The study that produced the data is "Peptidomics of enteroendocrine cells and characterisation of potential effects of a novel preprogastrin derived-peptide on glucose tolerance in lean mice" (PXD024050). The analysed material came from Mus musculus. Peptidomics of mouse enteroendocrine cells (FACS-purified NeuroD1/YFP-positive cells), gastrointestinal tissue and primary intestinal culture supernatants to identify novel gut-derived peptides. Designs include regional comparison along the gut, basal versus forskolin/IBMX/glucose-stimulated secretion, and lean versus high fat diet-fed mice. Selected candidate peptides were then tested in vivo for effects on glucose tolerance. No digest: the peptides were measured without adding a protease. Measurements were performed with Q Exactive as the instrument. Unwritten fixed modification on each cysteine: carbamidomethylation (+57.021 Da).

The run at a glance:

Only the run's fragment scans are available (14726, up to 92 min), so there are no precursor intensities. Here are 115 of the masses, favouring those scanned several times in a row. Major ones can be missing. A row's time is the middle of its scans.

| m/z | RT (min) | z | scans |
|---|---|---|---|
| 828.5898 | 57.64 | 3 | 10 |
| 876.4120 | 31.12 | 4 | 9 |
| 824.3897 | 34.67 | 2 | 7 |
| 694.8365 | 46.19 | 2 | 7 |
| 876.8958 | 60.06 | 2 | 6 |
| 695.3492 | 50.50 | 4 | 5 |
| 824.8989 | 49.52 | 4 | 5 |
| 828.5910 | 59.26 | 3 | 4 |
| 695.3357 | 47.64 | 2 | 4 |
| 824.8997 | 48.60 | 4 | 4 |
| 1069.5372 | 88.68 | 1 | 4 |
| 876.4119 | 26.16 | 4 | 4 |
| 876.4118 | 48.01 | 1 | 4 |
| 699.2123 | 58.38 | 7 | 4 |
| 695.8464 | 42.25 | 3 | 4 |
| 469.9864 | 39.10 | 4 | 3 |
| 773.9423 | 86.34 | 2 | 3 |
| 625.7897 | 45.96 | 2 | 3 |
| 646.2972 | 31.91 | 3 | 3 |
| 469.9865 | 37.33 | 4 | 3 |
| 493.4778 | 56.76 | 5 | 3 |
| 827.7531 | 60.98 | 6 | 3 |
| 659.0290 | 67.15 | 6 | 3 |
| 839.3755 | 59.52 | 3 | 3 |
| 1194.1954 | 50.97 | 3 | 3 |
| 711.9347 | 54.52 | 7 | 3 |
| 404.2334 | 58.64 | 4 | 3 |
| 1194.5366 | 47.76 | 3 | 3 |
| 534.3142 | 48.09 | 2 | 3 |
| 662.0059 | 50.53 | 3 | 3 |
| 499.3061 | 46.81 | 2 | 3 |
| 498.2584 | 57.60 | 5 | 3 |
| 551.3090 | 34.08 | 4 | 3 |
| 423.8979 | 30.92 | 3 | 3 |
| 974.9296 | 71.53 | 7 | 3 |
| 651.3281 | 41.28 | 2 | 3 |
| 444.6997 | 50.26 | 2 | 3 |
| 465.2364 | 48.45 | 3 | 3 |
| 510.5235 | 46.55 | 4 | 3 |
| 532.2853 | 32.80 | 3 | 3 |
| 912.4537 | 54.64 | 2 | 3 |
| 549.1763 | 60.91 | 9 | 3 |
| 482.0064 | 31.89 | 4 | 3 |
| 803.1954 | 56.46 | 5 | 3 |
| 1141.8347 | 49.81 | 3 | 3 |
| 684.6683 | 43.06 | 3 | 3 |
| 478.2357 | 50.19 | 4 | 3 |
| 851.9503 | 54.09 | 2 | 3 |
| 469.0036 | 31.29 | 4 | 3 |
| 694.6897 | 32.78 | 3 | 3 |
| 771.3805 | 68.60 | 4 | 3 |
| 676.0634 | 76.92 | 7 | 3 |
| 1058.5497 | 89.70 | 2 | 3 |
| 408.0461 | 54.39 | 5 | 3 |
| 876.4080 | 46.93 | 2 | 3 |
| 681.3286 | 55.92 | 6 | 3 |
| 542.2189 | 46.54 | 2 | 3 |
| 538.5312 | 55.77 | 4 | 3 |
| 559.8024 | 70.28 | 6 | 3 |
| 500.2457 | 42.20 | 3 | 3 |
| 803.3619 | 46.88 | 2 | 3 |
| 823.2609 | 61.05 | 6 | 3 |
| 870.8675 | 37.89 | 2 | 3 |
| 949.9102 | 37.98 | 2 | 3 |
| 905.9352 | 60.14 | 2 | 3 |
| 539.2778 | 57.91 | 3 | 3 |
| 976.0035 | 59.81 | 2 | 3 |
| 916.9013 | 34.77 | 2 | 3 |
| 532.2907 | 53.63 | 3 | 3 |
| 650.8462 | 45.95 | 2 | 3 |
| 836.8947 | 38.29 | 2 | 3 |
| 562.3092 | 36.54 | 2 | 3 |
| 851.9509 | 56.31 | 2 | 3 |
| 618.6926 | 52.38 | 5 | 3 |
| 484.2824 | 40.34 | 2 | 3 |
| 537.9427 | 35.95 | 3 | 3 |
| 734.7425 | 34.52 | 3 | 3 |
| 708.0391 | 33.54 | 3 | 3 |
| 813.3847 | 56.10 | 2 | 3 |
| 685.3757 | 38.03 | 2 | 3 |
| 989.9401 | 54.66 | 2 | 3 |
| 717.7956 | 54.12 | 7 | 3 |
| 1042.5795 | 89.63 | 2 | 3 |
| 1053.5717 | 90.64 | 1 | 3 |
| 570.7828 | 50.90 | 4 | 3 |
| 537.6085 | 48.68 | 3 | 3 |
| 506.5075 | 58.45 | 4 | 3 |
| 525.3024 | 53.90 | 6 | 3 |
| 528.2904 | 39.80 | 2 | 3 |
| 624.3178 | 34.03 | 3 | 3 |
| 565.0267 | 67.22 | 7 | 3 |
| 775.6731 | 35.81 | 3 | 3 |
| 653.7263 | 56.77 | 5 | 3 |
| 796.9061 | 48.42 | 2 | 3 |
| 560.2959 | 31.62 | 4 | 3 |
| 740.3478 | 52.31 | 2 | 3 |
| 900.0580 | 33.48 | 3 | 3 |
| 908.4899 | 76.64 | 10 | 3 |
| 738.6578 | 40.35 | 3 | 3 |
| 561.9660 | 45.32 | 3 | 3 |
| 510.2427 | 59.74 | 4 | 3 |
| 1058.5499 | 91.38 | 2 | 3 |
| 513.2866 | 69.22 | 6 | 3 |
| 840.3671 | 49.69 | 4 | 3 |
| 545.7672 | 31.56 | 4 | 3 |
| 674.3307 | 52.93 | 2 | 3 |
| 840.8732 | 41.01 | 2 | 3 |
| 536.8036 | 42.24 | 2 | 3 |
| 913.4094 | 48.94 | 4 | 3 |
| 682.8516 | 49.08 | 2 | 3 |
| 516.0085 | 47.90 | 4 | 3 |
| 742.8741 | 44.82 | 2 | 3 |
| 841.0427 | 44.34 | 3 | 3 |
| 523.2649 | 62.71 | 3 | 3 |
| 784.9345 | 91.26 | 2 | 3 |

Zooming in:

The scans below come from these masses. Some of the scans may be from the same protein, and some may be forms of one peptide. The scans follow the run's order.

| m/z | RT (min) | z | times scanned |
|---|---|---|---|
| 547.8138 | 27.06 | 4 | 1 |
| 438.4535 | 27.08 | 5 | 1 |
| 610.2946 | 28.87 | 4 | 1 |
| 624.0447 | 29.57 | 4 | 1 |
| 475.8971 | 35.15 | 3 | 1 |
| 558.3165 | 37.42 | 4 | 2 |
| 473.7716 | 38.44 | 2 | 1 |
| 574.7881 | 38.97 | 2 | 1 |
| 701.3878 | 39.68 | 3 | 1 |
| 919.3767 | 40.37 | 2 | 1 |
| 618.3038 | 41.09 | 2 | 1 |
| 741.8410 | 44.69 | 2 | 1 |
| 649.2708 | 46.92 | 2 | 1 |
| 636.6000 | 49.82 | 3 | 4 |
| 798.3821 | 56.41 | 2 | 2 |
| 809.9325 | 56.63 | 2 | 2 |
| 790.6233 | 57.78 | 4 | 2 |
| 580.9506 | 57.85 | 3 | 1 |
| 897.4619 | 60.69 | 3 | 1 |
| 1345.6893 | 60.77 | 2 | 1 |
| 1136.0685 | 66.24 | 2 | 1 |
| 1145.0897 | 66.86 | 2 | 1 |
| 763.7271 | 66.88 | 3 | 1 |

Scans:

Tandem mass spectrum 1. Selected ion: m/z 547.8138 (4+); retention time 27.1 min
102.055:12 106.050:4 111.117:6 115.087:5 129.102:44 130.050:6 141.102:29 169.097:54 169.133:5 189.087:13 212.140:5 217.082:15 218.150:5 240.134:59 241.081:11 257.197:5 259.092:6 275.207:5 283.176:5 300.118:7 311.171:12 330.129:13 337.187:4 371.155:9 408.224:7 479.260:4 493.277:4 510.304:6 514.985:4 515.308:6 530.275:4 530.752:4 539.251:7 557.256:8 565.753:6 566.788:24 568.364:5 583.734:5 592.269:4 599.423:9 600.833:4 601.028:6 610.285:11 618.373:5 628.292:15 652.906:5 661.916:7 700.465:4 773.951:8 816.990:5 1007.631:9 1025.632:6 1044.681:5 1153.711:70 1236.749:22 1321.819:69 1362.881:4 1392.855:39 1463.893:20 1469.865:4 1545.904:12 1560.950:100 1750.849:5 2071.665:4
Interpreted peaks: 102.055 -> imm E | 129.102 -> y1-H2O | 141.102 -> int. AP-CO | 169.097 -> int. AP | 189.087 -> a2 | 217.082 -> b2 | 240.134 -> int. APA | 257.197 -> y2-H2O | 275.207 -> y2 | 300.118 -> b3-H2O | 311.171 -> int. APAA | 337.187 -> int. PAAP | 371.155 -> b4-H2O | 408.224 -> int. PAAPA | 479.260 -> int. PAAPAA | 539.251 -> b6-H2O | 557.256 -> b6 | 568.364 -> y10-H2O^2 | 599.423 -> y5 | 610.285 -> b7-H2O | 628.292 -> b7 | 652.906 -> y12-NH3^2 | 700.465 -> y6 | 1321.819 -> y12 | 1392.855 -> y13 | 1463.893 -> y14 | 1560.950 -> y15
First choice: SETAPAAPAAPAPVEKTPVKKK
Conf.: fairly confident, 90%

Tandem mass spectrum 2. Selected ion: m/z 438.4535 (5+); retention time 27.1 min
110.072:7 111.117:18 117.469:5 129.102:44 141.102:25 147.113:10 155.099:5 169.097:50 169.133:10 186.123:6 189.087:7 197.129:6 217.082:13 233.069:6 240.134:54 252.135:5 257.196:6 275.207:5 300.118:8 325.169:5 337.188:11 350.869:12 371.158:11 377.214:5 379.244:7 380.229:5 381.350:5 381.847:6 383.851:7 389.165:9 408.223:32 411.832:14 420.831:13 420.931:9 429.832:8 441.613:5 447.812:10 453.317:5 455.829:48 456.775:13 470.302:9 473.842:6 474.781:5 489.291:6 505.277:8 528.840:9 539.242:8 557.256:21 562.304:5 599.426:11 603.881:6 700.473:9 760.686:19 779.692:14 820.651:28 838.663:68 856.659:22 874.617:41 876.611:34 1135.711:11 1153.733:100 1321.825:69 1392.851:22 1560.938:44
Same neutral mass as scan 1, in a different charge state and at about the same time. The peaks in common include scan 1's b2, b6, y2, y5, y6, y12, y13 and y15.
Interpreted peaks: 129.102 -> y1-H2O | 147.113 -> y1 | 189.087 -> a2 | 217.082 -> b2 | 240.134 -> int. APA | 257.196 -> y2-H2O | 275.207 -> y2 | 300.118 -> b3-H2O | 337.188 -> int. PAAP | 371.158 -> b4-H2O | 389.165 -> b4 | 408.223 -> int. PAAPA | 453.317 -> int. PVKK | 470.302 -> y8-H2O^2 | 505.277 -> int. PAAPAP | 528.840 -> y9^2 | 539.242 -> b6-H2O | 557.256 -> b6 | 599.426 -> y5 | 603.881 -> y11-H2O^2 | 700.473 -> y6 | 1135.711 -> y10-H2O | 1153.733 -> y10 | 1321.825 -> y12 | 1392.851 -> y13 | 1560.938 -> y15
First choice: SETAPAAPAAPAPVEKTPVKKK
Conf.: confident, 99%

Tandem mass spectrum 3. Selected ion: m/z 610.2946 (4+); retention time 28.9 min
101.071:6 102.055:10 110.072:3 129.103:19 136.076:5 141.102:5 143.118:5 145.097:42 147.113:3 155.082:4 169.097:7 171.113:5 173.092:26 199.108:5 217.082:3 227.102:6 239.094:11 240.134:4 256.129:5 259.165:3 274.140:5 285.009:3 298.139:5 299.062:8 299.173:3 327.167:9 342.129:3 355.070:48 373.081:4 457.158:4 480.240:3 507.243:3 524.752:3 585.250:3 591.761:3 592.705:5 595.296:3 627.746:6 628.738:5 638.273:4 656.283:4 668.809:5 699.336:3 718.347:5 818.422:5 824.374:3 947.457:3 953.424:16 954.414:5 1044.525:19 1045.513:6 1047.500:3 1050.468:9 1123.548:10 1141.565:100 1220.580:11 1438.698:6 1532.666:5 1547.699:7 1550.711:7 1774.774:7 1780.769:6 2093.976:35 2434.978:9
Interpreted peaks: 102.055 -> imm E | 129.103 -> y1-H2O | 141.102 -> int. AP-CO | 145.097 -> a2 | 147.113 -> y1 | 155.082 -> b2-H2O | 169.097 -> int. AP | 173.092 -> b2 | 199.108 -> int. PE-CO | 227.102 -> int. PE | 240.134 -> int. APA | 256.129 -> b3-H2O | 274.140 -> b3 | 298.139 -> int. APE | 327.167 -> b4-H2O | 342.129 -> int. PED | 457.158 -> int. PEDD | 480.240 -> y13^3 | 585.250 -> int. PEDDK | 818.422 -> y7 | 947.457 -> y8 | 1044.525 -> y9 | 1047.500 -> y19^2 | 1123.548 -> y10-H2O | 1141.565 -> y10 | 1438.698 -> y13 | 2093.976 -> y19
First choice: TATAPEDDKAPAEPPEGEEKVEK
Conf.: fairly confident, 90%

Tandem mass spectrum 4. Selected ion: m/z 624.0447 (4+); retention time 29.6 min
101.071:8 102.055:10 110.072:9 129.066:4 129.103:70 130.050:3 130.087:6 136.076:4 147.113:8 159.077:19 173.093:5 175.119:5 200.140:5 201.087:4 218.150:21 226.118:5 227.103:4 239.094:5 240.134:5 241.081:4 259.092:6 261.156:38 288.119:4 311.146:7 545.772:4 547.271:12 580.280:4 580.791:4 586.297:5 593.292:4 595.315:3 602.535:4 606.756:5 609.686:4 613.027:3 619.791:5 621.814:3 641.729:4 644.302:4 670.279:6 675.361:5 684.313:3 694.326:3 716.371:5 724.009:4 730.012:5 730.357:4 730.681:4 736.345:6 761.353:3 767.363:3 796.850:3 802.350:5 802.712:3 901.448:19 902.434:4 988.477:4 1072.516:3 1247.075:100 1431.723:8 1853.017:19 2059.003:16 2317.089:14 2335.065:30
Interpreted peaks: 101.071 -> imm Q | 102.055 -> imm E | 129.103 -> y1-H2O | 130.087 -> y1-NH3 | 147.113 -> y1 | 159.077 -> b2 | 200.140 -> y2-H2O | 218.150 -> y2 | 288.119 -> b3 | 547.271 -> y5 | 586.297 -> y11-NH3^2 | 619.791 -> precursor-NH3^4 | 675.361 -> y6 | 684.313 -> int. PEKAEE | 716.371 -> y13^2 | 796.850 -> b14^2 | 802.350 -> b7 | 802.712 -> y21^3 | 901.448 -> y8 | 902.434 -> y16-NH3^2 | 988.477 -> y9 | 1072.516 -> y10-NH3 | 1247.075 -> precursor^2 | 1431.723 -> y13 | 2059.003 -> y18-H2O | 2317.089 -> y20-H2O | 2335.065 -> y20
First choice: SAEEQKEMEDKVTSPEKAEEAK
Conf.: confident, 99%

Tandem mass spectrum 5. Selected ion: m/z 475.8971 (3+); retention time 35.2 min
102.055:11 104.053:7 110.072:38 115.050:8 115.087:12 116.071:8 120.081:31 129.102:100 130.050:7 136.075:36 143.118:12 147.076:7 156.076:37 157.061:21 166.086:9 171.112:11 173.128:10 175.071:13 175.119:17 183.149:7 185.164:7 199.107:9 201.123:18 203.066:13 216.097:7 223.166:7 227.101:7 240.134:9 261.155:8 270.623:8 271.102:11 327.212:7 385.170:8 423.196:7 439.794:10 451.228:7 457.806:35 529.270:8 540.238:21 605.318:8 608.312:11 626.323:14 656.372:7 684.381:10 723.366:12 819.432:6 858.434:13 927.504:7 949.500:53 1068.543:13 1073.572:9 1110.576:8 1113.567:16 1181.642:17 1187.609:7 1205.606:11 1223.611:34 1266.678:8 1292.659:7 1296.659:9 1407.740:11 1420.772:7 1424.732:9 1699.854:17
Interpreted peaks: 110.072 -> imm H | 136.075 -> imm Y | 156.076 -> y1 | 175.071 -> a2 | 203.066 -> b2 | 270.623 -> y5^2 | 271.102 -> y2 | 327.212 -> int. GLR | 385.170 -> int. PTAD | 529.270 -> b5 | 540.238 -> y5 | 608.312 -> b6-H2O | 626.323 -> b6 | 1205.606 -> y11-H2O | 1223.611 -> y11
First choice: SDGLRPPYPTADH
Conf.: confident, 99%

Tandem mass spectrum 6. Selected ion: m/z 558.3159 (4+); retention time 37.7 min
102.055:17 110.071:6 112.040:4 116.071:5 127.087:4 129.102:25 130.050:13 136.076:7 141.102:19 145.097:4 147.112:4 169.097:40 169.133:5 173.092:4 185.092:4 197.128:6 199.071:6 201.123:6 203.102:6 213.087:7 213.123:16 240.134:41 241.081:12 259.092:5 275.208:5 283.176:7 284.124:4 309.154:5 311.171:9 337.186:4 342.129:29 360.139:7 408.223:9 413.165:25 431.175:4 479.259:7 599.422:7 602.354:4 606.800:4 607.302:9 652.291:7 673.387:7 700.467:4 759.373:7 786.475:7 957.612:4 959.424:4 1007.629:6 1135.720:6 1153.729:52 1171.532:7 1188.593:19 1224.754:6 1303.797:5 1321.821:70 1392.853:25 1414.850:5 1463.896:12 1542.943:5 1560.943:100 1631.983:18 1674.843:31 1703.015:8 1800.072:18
Against scan 2, the neutral mass is about 42.00 Da heavier. Recurring here: that scan's y1, y2, y5, y6, y10, y12, y13 and y15. Shifted by that mass: scan 2's b2 to 259.092, b4 to 431.175.
Interpreted peaks: 102.055 -> a1 | 129.102 -> y1-H2O | 130.050 -> b1 | 141.102 -> int. AP-CO | 145.097 -> int. TA-CO | 147.112 -> y1 | 169.097 -> int. AP | 169.133 -> int. PV-CO | 173.092 -> int. TA | 197.128 -> int. PV | 240.134 -> int. APA | 241.081 -> b2-H2O | 259.092 -> b2 | 275.208 -> y2 | 311.171 -> int. APAA | 337.186 -> int. PAAP | 342.129 -> b3-H2O | 360.139 -> b3 | 408.223 -> int. PAAPA | 413.165 -> b4-H2O | 431.175 -> b4 | 479.259 -> int. PAAPAA | 599.422 -> y5 | 652.291 -> b7-H2O | 700.467 -> y6 | 957.612 -> y8 | 1135.720 -> y10-H2O | 1153.729 -> y10 | 1224.754 -> y11 | 1303.797 -> y12-H2O | 1321.821 -> y12 | 1392.853 -> y13 | 1463.896 -> y14 | 1542.943 -> y15-H2O | 1560.943 -> y15 | 1631.983 -> y16 | 1703.015 -> y17 | 1800.072 -> y18
First choice: (ac)-SETAPAAPAAPAPVEKTPVKKK
Conf.: confident, 99%

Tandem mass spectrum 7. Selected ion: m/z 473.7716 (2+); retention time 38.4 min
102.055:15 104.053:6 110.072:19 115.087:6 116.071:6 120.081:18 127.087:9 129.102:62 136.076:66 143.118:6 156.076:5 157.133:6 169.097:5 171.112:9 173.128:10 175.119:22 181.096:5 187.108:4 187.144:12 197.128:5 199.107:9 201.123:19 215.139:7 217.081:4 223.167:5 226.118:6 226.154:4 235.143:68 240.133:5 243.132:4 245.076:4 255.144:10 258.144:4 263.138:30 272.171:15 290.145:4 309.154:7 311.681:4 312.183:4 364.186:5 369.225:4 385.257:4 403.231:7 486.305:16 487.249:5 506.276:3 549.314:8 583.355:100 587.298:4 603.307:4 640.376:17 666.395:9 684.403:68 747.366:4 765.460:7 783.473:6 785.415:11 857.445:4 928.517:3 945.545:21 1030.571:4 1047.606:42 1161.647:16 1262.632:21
Interpreted peaks: 136.076 -> imm Y | 171.112 -> int. TP-CO | 173.128 -> int. VT-CO | 175.119 -> y1 | 181.096 -> int. TP-H2O | 187.144 -> int. TI-CO | 197.128 -> int. TI-H2O | 199.107 -> int. TP | 201.123 -> int. VT | 215.139 -> int. TI | 235.143 -> a2 | 255.144 -> y2-NH3 | 263.138 -> b2 | 272.171 -> y2 | 364.186 -> b3 | 385.257 -> y3 | 486.305 -> y4 | 583.355 -> y5 | 666.395 -> y6-H2O | 684.403 -> y6 | 765.460 -> y7-H2O | 783.473 -> y7
First choice: YVTPTIPR
Conf.: confident, 99%

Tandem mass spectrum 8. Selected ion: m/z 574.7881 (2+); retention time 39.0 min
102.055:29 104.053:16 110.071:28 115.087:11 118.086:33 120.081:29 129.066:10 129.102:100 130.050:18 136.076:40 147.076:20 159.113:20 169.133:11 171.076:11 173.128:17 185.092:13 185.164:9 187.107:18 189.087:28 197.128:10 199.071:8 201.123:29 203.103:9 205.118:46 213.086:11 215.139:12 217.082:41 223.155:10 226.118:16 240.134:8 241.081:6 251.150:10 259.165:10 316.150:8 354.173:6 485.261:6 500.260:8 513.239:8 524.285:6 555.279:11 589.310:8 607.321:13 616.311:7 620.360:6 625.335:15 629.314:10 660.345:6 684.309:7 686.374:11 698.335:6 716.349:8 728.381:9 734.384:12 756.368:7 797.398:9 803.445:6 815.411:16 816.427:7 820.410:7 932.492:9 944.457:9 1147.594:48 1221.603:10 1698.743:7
Interpreted peaks: 102.055 -> imm E | 118.086 -> y1 | 187.107 -> y2-H2O | 189.087 -> a2 | 199.071 -> b2-H2O | 205.118 -> y2 | 217.082 -> b2 | 316.150 -> b3 | 555.279 -> b5-H2O | 686.374 -> b6 | 797.398 -> b7-H2O | 815.411 -> b7 | 932.492 -> y8 | 944.457 -> b8
First choice: SEVKEIEESV
Conf.: confident, 98%

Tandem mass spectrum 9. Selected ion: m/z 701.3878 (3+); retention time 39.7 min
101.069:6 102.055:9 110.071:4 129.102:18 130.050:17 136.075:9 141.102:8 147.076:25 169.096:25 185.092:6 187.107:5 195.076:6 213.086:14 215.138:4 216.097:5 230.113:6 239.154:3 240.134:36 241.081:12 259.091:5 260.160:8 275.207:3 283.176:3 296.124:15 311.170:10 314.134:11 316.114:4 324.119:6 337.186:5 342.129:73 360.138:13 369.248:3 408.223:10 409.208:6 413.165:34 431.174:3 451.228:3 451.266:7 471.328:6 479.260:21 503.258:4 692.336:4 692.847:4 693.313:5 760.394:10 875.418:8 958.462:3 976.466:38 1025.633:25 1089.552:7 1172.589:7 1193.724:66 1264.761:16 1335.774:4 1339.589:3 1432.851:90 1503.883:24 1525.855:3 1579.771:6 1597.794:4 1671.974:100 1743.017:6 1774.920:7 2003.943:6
Compared with scan 6, the neutral mass is about 128.09 Da lighter. The peaks in common include scan 6's b1, b2, b3, b4 and y2. Shifted by that mass: scan 6's y5 to 471.328 (y4 here), y10 to 1025.633 (y9 here), y12 to 1193.724 (y11 here), y13 to 1264.761 (y12 here), y15 to 1432.851 (y14 here).
Interpreted peaks: 102.055 -> a1 | 129.102 -> y1-H2O | 130.050 -> b1 | 141.102 -> int. AP-CO | 169.096 -> int. AP | 240.134 -> int. APA | 241.081 -> b2-H2O | 259.091 -> b2 | 275.207 -> y2 | 311.170 -> int. APAA | 337.186 -> int. PAAP | 342.129 -> b3-H2O | 360.138 -> b3 | 408.223 -> int. PAAPA | 413.165 -> b4-H2O | 431.174 -> b4 | 471.328 -> y4 | 479.260 -> int. PAAPAA | 1025.633 -> y9 | 1193.724 -> y11 | 1264.761 -> y12 | 1432.851 -> y14 | 1503.883 -> y15 | 1671.974 -> y17 | 1743.017 -> y18
First choice: (ac)-SETAPAAPAAPAPVEKTPVKK
Conf.: confident, 99%

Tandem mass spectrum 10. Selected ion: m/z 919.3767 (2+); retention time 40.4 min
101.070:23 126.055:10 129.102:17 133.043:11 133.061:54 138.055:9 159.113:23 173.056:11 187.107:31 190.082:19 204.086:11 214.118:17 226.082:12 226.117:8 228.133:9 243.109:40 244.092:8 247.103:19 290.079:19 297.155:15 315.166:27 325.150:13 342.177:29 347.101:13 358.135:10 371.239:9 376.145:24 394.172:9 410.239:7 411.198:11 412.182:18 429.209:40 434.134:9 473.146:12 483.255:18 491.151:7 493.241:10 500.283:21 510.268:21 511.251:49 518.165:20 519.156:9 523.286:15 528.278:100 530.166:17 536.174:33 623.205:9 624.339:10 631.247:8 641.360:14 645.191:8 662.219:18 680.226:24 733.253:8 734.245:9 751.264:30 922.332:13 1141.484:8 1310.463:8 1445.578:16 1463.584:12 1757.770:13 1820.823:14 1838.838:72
Interpreted peaks: 101.070 -> imm Q | 133.043 -> imm C(cam) | 133.061 -> y1 | 159.113 -> a2 | 173.056 -> y2-NH3 | 187.107 -> b2 | 190.082 -> y2 | 214.118 -> int. NV | 226.082 -> int. EGG-H2O | 228.133 -> int. VQ | 243.109 -> int. QN | 244.092 -> int. EGG | 247.103 -> y3 | 290.079 -> int. CE | 297.155 -> b3-H2O | 315.166 -> b3 | 342.177 -> int. VQN | 347.101 -> int. CEG | 358.135 -> y4-H2O | 376.145 -> y4 | 411.198 -> b4-H2O | 412.182 -> b4-NH3 | 429.209 -> b4 | 434.134 -> int. GSCE | 500.283 -> a5 | 510.268 -> b5-H2O | 511.251 -> b5-NH3 | 518.165 -> y5-H2O | 528.278 -> b5 | 536.174 -> y5 | 623.205 -> y6 | 624.339 -> b6-NH3 | 641.360 -> b6 | 662.219 -> y7-H2O | 680.226 -> y7 | 733.253 -> y8-H2O | 734.245 -> y8-NH3 | 751.264 -> y8 | 922.332 -> y10 | 1141.484 -> b11-NH3 | 1310.463 -> y13 | 1445.578 -> b14-NH3
First choice: SVQNVIDCGNAGSCEGGN
Conf.: confident, 99%

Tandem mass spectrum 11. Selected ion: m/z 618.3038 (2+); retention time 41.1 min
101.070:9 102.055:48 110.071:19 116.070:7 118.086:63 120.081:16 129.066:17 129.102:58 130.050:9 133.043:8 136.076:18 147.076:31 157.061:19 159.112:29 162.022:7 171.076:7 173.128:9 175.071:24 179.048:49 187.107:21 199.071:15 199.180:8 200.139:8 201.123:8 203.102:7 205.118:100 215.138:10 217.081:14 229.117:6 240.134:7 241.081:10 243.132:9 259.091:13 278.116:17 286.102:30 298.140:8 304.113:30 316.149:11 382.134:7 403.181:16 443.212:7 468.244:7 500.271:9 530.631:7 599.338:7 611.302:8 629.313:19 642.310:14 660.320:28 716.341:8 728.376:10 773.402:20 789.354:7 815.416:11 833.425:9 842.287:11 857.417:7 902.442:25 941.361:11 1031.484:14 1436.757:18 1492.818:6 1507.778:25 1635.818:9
Relative to scan 8, the neutral mass is about 87.03 Da heavier. Recurring here: that scan's y1 and y2. Moved by the same mass: that scan's b2 to 304.113 (b3 here), b3 to 403.181 (b4 here), b6 to 773.402 (b7 here), b7 to 902.442 (b8 here), b8 to 1031.484 (b9 here).
Interpreted peaks: 102.055 -> imm E | 118.086 -> y1 | 147.076 -> a2 | 157.061 -> b2-H2O | 175.071 -> b2 | 187.107 -> y2-H2O | 199.071 -> int. SE-H2O | 201.123 -> int. EV-CO | 205.118 -> y2 | 215.138 -> int. EI-CO | 217.081 -> int. SE | 229.117 -> int. EV | 241.081 -> int. EE-H2O | 243.132 -> int. EI | 259.091 -> int. EE | 286.102 -> b3-H2O | 304.113 -> b3 | 316.149 -> y3-H2O | 403.181 -> b4 | 443.212 -> b8-NH3^2 | 500.271 -> int. KEIE | 642.310 -> b6-H2O | 660.320 -> b6 | 773.402 -> b7 | 815.416 -> y7-H2O | 833.425 -> y7 | 902.442 -> b8 | 1031.484 -> b9
First choice: SSEVKEIEESV
Conf.: confident, 99%

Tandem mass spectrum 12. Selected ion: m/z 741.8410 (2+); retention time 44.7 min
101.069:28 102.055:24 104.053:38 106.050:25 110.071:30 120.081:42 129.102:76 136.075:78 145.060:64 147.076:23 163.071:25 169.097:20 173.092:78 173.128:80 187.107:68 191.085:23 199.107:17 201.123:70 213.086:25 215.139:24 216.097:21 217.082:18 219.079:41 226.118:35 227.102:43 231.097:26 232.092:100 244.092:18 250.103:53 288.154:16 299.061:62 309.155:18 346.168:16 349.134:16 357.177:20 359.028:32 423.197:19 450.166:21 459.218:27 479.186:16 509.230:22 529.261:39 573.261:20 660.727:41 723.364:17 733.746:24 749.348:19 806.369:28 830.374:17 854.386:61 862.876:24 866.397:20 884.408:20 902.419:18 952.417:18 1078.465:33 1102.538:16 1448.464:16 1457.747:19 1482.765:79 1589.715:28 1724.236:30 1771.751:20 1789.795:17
Interpreted peaks: 104.053 -> imm M | 106.050 -> y1 | 145.060 -> y2-H2O | 163.071 -> y2 | 173.128 -> a2 | 201.123 -> b2 | 226.118 -> int. GPA | 232.092 -> y3-H2O | 250.103 -> y3 | 288.154 -> b3 | 349.134 -> int. SSSS | 357.177 -> b4-H2O | 450.166 -> y5-H2O | 749.348 -> y8 | 806.369 -> y9 | 884.408 -> b10-H2O | 902.419 -> b10 | 1102.538 -> b12
First choice: SLSSSSQGPALSMSGS
Conf.: confident, 99%

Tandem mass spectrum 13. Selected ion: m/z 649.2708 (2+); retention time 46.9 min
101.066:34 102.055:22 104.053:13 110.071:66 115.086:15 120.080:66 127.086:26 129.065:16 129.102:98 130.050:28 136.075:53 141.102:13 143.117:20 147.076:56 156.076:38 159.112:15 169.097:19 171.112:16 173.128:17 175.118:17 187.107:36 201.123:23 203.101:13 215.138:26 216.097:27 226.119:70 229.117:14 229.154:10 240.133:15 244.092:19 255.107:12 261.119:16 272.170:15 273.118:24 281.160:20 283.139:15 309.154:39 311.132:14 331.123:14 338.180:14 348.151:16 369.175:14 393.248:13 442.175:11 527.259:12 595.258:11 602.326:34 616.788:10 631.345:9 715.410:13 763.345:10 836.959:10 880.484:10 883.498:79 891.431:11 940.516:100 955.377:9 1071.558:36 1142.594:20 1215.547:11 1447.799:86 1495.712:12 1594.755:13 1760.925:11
Interpreted peaks: 104.053 -> imm M | 129.065 -> y1-H2O | 130.050 -> y1-NH3 | 147.076 -> y1 | 244.092 -> y2-NH3 | 255.107 -> b3-H2O | 261.119 -> y2 | 273.118 -> b3 | 331.123 -> y3-NH3 | 348.151 -> y3 | 763.345 -> y8
First choice: GSQMMGGMGLSNQ
Conf.: fairly confident, 90%
Further peaks fit a co-eluting peptide: GPAMGPALGAGIER [z=2] - 175.118 -> y1 | 226.119 -> b3 | 602.326 -> y6 | 715.410 -> y7 | 883.498 -> y9 | 940.516 -> y10 | 1071.558 -> y11 | 1142.594 -> y12

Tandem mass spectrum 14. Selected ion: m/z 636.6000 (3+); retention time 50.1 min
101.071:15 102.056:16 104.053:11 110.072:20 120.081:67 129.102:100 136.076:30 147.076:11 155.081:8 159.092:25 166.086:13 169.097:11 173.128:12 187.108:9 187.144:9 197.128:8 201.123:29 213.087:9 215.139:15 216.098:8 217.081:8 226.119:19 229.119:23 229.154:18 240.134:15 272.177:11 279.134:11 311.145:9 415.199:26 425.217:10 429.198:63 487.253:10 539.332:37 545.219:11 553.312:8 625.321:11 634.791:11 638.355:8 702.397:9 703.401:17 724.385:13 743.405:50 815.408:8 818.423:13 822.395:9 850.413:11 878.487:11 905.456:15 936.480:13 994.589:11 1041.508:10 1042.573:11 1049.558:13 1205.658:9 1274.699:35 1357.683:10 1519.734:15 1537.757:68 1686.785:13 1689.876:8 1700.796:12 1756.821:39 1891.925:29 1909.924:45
Interpreted peaks: none
First choice: unidentified

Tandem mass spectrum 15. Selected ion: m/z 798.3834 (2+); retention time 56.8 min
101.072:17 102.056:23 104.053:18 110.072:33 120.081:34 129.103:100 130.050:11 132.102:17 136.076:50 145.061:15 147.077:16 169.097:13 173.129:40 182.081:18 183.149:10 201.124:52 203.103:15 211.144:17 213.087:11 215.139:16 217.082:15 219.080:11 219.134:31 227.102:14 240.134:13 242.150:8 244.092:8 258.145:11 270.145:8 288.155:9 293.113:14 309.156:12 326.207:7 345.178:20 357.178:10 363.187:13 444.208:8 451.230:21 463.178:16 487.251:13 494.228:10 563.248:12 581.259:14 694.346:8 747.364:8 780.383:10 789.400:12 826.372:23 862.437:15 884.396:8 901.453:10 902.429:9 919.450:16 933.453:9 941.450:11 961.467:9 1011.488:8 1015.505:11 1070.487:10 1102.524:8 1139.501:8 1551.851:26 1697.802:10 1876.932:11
Against scan 12, the neutral mass is about 113.08 Da heavier. The peaks in common include that scan's b2, b3, b10 and b12. Shifted by that mass: scan 12's y1 to 219.134 (y2 here), y3 to 363.187 (y4 here), y8 to 862.437 (y9 here), y9 to 919.450 (y10 here).
Interpreted peaks: 101.072 -> imm Q | 104.053 -> imm M | 132.102 -> y1 | 173.129 -> a2 | 201.124 -> b2 | 219.134 -> y2 | 258.145 -> y3-H2O | 270.145 -> b3-H2O | 288.155 -> b3 | 345.178 -> y4-H2O | 357.178 -> b4-H2O | 363.187 -> y4 | 444.208 -> b5-H2O | 494.228 -> y5 | 563.248 -> y6-H2O | 581.259 -> y6 | 694.346 -> y7 | 747.364 -> y8-H2O | 862.437 -> y9 | 901.453 -> y10-H2O | 902.429 -> b10 | 919.450 -> y10 | 1015.505 -> b11 | 1102.524 -> b12
First choice: SLSSSSQGPALSMSGSL
Conf.: confident, 99%

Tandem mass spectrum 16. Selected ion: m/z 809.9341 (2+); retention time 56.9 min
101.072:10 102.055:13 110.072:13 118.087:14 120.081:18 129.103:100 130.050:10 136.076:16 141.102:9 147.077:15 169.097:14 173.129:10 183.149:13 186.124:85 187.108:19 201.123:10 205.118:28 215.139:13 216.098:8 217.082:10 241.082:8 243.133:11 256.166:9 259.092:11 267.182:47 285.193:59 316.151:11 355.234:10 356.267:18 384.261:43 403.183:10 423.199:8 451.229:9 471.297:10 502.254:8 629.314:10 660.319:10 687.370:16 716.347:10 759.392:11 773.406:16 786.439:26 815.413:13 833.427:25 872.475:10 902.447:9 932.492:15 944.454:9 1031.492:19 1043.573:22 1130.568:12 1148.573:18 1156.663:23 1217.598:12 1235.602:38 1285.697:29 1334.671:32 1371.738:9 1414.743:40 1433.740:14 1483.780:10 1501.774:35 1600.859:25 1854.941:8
Against scan 11, the neutral mass is about 383.26 Da heavier. The peaks in common include scan 11's y1, y2 and y7. Moved by the same mass: that scan's b3 to 687.370 (b7 here), b4 to 786.439 (b8 here), b6 to 1043.573 (b10 here), b7 to 1156.663 (b11 here), b8 to 1285.697 (b12 here).
Interpreted peaks: 102.055 -> imm E | 118.087 -> y1 | 169.097 -> b2-NH3 | 186.124 -> b2 | 187.108 -> y2-H2O | 205.118 -> y2 | 215.139 -> int. EI-CO | 217.082 -> int. SE | 241.082 -> int. EE-H2O | 243.133 -> int. EI | 259.092 -> int. EE | 267.182 -> b3-H2O | 285.193 -> b3 | 316.151 -> y3-H2O | 356.267 -> a4 | 384.261 -> b4 | 403.183 -> int. VSSE | 471.297 -> b5 | 687.370 -> b7 | 786.439 -> b8 | 815.413 -> y7-H2O | 833.427 -> y7 | 932.492 -> y8 | 1043.573 -> b10 | 1130.568 -> y10-H2O | 1148.573 -> y10 | 1156.663 -> b11 | 1217.598 -> y11-H2O | 1235.602 -> y11 | 1285.697 -> b12 | 1334.671 -> y12 | 1414.743 -> b13 | 1433.740 -> y13 | 1483.780 -> b14-H2O | 1501.774 -> b14
First choice: GKVVSSEVKEIEESV
Conf.: confident, 99%

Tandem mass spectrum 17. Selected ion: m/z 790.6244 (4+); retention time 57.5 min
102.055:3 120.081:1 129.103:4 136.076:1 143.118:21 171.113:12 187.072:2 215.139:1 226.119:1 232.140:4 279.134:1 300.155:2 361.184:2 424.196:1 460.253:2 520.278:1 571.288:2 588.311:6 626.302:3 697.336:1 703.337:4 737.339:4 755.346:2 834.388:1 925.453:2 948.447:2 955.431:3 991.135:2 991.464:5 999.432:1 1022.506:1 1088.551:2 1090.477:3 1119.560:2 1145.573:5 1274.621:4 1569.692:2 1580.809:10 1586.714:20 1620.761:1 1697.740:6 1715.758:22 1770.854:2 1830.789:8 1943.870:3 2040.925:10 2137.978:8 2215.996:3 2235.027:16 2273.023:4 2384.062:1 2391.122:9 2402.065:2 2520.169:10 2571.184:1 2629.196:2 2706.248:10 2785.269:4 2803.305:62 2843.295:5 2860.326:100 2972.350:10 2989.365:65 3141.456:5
Interpreted peaks: 102.055 -> imm E | 120.081 -> imm F | 136.076 -> imm Y | 697.336 -> y10^2 | 1022.506 -> b8 | 1119.560 -> b9 | 1580.809 -> b13
First choice: FVLQNQYEPVQPHWFYCKEVEYKQ
Conf.: tentative, 45%
Competing matches: WKPSFSRTDWRLRTCCYRDLDQAAA, doubtful, 5%

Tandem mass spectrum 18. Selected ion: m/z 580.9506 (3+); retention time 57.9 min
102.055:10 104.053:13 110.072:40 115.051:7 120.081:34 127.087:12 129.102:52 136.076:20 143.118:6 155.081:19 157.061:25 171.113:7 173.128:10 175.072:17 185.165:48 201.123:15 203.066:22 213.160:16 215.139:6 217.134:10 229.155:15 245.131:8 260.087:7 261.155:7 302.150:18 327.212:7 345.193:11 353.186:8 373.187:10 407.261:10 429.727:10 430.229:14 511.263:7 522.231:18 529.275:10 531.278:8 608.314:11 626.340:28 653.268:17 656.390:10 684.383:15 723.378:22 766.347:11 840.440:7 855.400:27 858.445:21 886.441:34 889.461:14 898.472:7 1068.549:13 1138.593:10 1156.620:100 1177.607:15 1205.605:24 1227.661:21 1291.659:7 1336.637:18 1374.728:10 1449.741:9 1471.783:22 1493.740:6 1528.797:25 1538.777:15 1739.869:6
Compared with scan 5, the neutral mass is about 315.16 Da heavier. Recurring here: scan 5's b2 and b5. Moved by the same mass: scan 5's y5 to 855.400 (y8 here), y11 to 1538.777 (y14 here).
Interpreted peaks: 104.053 -> imm M | 110.072 -> imm H | 136.076 -> imm Y | 175.072 -> a2 | 203.066 -> b2 | 260.087 -> b3 | 327.212 -> int. GLR | 353.186 -> b7-H2O^2 | 511.263 -> b5-H2O | 522.231 -> int. PTADH | 529.275 -> b5 | 608.314 -> b6-H2O | 653.268 -> int. PTADHM | 723.378 -> b7 | 855.400 -> y8 | 858.445 -> a8 | 886.441 -> b8 | 1538.777 -> y14
First choice: SDGLRPPYPTADHMLA
Conf.: fairly confident, 90%
Further peaks fit a co-eluting peptide: LVGPFAPGITEKTPEGK [z=3] - 213.160 -> b2 | 430.229 -> y4 | 531.278 -> y5 | 889.461 -> y8 | 1156.620 -> y11 | 1227.661 -> y12 | 1374.728 -> y13 | 1471.783 -> y14 | 1528.797 -> y15

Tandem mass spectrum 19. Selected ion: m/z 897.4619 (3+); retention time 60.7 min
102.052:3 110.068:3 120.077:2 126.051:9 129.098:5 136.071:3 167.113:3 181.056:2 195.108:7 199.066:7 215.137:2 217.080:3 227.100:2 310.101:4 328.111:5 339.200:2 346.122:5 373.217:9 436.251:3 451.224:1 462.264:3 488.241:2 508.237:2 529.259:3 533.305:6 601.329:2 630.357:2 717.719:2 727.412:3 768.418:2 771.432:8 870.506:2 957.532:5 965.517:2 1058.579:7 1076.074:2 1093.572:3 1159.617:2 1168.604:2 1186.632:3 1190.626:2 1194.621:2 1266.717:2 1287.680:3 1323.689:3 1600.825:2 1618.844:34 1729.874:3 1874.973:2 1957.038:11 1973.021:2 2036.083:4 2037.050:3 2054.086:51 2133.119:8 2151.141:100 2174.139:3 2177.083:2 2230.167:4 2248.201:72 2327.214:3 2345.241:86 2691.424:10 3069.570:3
Interpreted peaks: 1076.074 -> y19^2 | 2036.083 -> y18-H2O | 2037.050 -> y18-NH3 | 2054.086 -> y18 | 2133.119 -> y19-H2O | 2151.141 -> y19 | 2230.167 -> y20-H2O | 2248.201 -> y20 | 2327.214 -> y21-H2O | 2345.241 -> y21
First choice: EESPPPLPERTPESFVLADMPVRP
Conf.: tentative, 60%

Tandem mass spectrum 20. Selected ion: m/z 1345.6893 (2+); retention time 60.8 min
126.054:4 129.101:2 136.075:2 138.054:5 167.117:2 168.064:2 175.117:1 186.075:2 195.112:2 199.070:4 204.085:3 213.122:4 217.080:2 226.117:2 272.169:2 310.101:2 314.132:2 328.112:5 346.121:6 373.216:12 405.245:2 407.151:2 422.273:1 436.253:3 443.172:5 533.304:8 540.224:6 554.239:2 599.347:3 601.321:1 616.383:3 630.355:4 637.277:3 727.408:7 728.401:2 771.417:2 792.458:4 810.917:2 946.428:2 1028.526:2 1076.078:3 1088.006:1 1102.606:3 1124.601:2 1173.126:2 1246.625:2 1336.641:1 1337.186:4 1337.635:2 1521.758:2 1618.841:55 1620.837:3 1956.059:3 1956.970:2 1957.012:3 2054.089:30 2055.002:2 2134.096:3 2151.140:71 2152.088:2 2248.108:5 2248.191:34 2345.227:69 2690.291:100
Interpreted peaks: 167.117 -> int. PP-CO | 195.112 -> int. PP | 199.070 -> int. ES-H2O | 217.080 -> int. ES | 272.169 -> y2 | 328.112 -> b3-H2O | 346.121 -> b3 | 443.172 -> b4 | 540.224 -> b5 | 637.277 -> b6 | 1076.078 -> y19^2 | 1124.601 -> y20^2 | 1173.126 -> y21^2 | 1337.186 -> precursor-NH3^2 | 2054.089 -> y18 | 2134.096 -> y19-NH3 | 2151.140 -> y19 | 2248.191 -> y20 | 2345.227 -> y21
First choice: EESPPPLPERTPESFVLADMPVRP
Conf.: tentative, 60%

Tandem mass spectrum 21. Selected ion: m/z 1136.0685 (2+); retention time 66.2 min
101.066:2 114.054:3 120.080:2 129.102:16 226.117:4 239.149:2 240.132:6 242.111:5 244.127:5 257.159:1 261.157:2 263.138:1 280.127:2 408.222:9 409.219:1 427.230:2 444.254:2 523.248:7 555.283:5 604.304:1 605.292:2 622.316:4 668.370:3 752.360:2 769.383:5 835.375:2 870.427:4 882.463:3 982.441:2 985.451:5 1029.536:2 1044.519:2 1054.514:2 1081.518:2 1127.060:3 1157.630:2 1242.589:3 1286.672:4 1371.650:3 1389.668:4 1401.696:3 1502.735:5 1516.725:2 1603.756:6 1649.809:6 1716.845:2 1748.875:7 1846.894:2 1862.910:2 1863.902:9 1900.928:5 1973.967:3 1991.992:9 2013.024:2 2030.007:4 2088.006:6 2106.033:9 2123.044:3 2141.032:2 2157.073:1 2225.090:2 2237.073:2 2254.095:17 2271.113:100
Interpreted peaks: 114.054 -> b1 | 120.080 -> imm F | 242.111 -> b2 | 244.127 -> int. DK | 257.159 -> int. QK | 261.157 -> int. FL | 280.127 -> y2 | 408.222 -> y3 | 409.219 -> b4-H2O | 427.230 -> b4 | 523.248 -> y4 | 555.283 -> b5 | 604.304 -> y5-H2O | 605.292 -> y5-NH3 | 622.316 -> y5 | 668.370 -> b6 | 752.360 -> y6-NH3 | 769.383 -> y6 | 870.427 -> b8 | 882.463 -> y7 | 985.451 -> b9 | 1029.536 -> y8 | 1044.519 -> b18-H2O^2 | 1127.060 -> precursor-H2O^2 | 1157.630 -> y9 | 1242.589 -> b11 | 1286.672 -> y10 | 1371.650 -> b12-H2O | 1389.668 -> b12 | 1401.696 -> y11 | 1502.735 -> b13 | 1516.725 -> y12 | 1603.756 -> y13 | 1649.809 -> b14 | 1716.845 -> y14 | 1748.875 -> b15 | 1863.902 -> b16 | 1991.992 -> b17 | 2030.007 -> y17 | 2106.033 -> b18 | 2141.032 -> y18-NH3 | 2271.113 -> precursor
First choice: (ac)-AQKGQLSDDEKFLFVDKNF
Conf.: confident, 99%

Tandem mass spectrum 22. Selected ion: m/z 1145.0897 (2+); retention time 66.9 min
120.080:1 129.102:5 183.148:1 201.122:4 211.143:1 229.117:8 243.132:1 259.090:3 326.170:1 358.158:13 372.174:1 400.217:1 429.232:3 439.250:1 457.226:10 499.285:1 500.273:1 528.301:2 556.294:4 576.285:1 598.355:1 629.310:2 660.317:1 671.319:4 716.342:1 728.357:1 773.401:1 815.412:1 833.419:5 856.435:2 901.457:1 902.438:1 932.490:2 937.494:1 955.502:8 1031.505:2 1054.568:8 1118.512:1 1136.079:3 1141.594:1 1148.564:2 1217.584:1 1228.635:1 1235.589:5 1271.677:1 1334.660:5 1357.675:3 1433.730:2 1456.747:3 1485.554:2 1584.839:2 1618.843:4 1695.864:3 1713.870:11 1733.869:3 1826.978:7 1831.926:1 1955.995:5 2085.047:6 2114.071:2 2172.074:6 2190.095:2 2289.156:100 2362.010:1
Compared with scan 16, this peptide measures about 670.31 Da heavier. Recurring here: scan 16's y7, y8, y10, y11, y12 and y13. Shifted by that mass: scan 16's b2 to 856.435 (b8 here), b3 to 955.502 (b9 here), b4 to 1054.568 (b10 here), b5 to 1141.594 (b11 here), b7 to 1357.675 (b13 here).
Interpreted peaks: 201.122 -> a2 | 229.117 -> b2 | 243.132 -> int. EI | 259.090 -> int. EE | 358.158 -> b3 | 372.174 -> int. EIE | 400.217 -> int. VDGK | 429.232 -> a4 | 457.226 -> b4 | 528.301 -> a5 | 556.294 -> b5 | 576.285 -> y5 | 671.319 -> b6 | 815.412 -> y7-H2O | 833.419 -> y7 | 856.435 -> b8 | 932.490 -> y8 | 937.494 -> b9-H2O | 955.502 -> b9 | 1054.568 -> b10 | 1136.079 -> precursor-H2O^2 | 1141.594 -> b11 | 1148.564 -> y10 | 1217.584 -> y11-H2O | 1228.635 -> b12 | 1235.589 -> y11 | 1334.660 -> y12 | 1357.675 -> b13 | 1433.730 -> y13 | 1456.747 -> b14 | 1584.839 -> b15 | 1618.843 -> y15 | 1695.864 -> b16-H2O | 1713.870 -> b16 | 1733.869 -> y16 | 1826.978 -> b17 | 1955.995 -> b18 | 2085.047 -> b19 | 2172.074 -> b20 | 2190.095 -> y20 | 2289.156 -> precursor
First choice: VEEVVDGKVVSSEVKEIEESV
Conf.: confident, 99%

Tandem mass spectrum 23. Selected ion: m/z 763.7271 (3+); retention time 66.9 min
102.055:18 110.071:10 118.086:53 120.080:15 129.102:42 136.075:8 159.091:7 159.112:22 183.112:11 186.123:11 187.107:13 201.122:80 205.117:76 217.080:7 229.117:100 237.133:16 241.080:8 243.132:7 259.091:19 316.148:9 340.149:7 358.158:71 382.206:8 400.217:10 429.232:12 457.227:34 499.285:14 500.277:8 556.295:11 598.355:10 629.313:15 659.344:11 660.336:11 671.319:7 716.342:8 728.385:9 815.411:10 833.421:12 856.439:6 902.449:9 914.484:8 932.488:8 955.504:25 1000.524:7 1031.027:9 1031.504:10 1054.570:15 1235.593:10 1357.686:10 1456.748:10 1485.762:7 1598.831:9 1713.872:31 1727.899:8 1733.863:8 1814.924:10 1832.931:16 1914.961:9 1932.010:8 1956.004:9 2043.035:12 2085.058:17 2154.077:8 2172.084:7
Same neutral mass as scan 22, at another charge and at about the same time. Recurring here: scan 22's b16, b18, b19, b20, y7, y8, y11 and y16.
Interpreted peaks: 102.055 -> imm E | 118.086 -> y1 | 186.123 -> int. GK | 187.107 -> y2-H2O | 201.122 -> a2 | 205.117 -> y2 | 217.080 -> int. SE | 229.117 -> b2 | 241.080 -> int. EE-H2O | 243.132 -> int. EI | 259.091 -> int. EE | 316.148 -> y3-H2O | 340.149 -> b3-H2O | 358.158 -> b3 | 400.217 -> int. VDGK | 429.232 -> a4 | 457.227 -> b4 | 556.295 -> b5 | 671.319 -> b6 | 815.411 -> y7-H2O | 833.421 -> y7 | 856.439 -> b8 | 914.484 -> y8-H2O | 932.488 -> y8 | 955.504 -> b9 | 1031.027 -> y19^2 | 1054.570 -> b10 | 1235.593 -> y11 | 1357.686 -> b13 | 1456.748 -> b14 | 1713.872 -> b16 | 1733.863 -> y16 | 1814.924 -> y17-H2O | 1832.931 -> y17 | 1932.010 -> y18 | 1956.004 -> b18 | 2043.035 -> y19-H2O | 2085.058 -> b19 | 2154.077 -> b20-H2O | 2172.084 -> b20
First choice: VEEVVDGKVVSSEVKEIEESV
Conf.: confident, 99%

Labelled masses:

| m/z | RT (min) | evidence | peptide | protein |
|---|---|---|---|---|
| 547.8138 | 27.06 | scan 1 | SETAPAAPAAPAPVEKTPVKKK | H1-3 |
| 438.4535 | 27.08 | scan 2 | SETAPAAPAAPAPVEKTPVKKK | H1-3 |
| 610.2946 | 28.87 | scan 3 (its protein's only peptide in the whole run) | TATAPEDDKAPAEPPEGEEKVEK | Chd4 (rests on one peptide) |
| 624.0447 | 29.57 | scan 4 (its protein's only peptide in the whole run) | SAEEQKEMEDKVTSPEKAEEAK | Arpp19 (rests on one peptide) |
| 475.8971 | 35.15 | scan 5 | SDGLRPPYPTADH | Jup |
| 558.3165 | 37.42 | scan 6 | (ac)-SETAPAAPAAPAPVEKTPVKKK | H1-3 |
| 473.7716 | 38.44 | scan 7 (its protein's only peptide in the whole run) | YVTPTIPR | Ppp1r12a (rests on one peptide) |
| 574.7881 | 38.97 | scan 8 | SEVKEIEESV | Krt20 (or a close relative) |
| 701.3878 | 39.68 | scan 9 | (ac)-SETAPAAPAAPAPVEKTPVKK | H1-3 |
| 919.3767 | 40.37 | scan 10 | SVQNVIDCGNAGSCEGGN | Ctsz |
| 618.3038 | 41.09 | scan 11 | SSEVKEIEESV | Krt20 (or a close relative) |
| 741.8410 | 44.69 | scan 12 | SLSSSSQGPALSMSGS | Krt20 (or a close relative) |
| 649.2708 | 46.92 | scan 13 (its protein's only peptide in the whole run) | GSQMMGGMGLSNQ | Hnrnph1 (or a close relative) (rests on one peptide) |
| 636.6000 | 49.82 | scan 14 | no label | - |
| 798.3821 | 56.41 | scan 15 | SLSSSSQGPALSMSGSL | Krt20 (or a close relative) |
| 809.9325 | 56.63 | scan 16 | GKVVSSEVKEIEESV | Krt20 (or a close relative) |
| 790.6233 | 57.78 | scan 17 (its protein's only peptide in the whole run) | FVLQNQYEPVQPHWFYCKEVEYKQ (only a guess) | Sec23ip, if the peptide is right (rests on one peptide) |
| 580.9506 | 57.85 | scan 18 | SDGLRPPYPTADHMLA | Jup |
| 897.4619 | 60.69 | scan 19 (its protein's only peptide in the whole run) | EESPPPLPERTPESFVLADMPVRP (uncertain) | Ptpn12, if the peptide is right (rests on one peptide) |
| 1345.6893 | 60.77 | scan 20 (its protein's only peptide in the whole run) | EESPPPLPERTPESFVLADMPVRP (uncertain) | Ptpn12, if the peptide is right (rests on one peptide) |
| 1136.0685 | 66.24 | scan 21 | (ac)-AQKGQLSDDEKFLFVDKNF | Myh11 |
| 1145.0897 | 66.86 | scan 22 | VEEVVDGKVVSSEVKEIEESV | Krt20 (or a close relative) |
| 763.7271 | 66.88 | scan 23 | VEEVVDGKVVSSEVKEIEESV | Krt20 (or a close relative) |

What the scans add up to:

- Scans 1, 2, 6 and 9: 2 peptides of Histone H1.3 (H1-3, P43277). These scans cover residues 2-23 of its 221 residues.
- Scans 5 and 18: 2 peptides of Junction plakoglobin (Jup, Q02257). These scans cover residues 730-745 of its 745 residues.
- Scans 8, 11, 12, 15, 16, 22 and 23: 6 peptides of Keratin, type I cytoskeletal 20 (Krt20, Q9D312). These scans cover residues 11-27 and 411-431 of its 431 residues.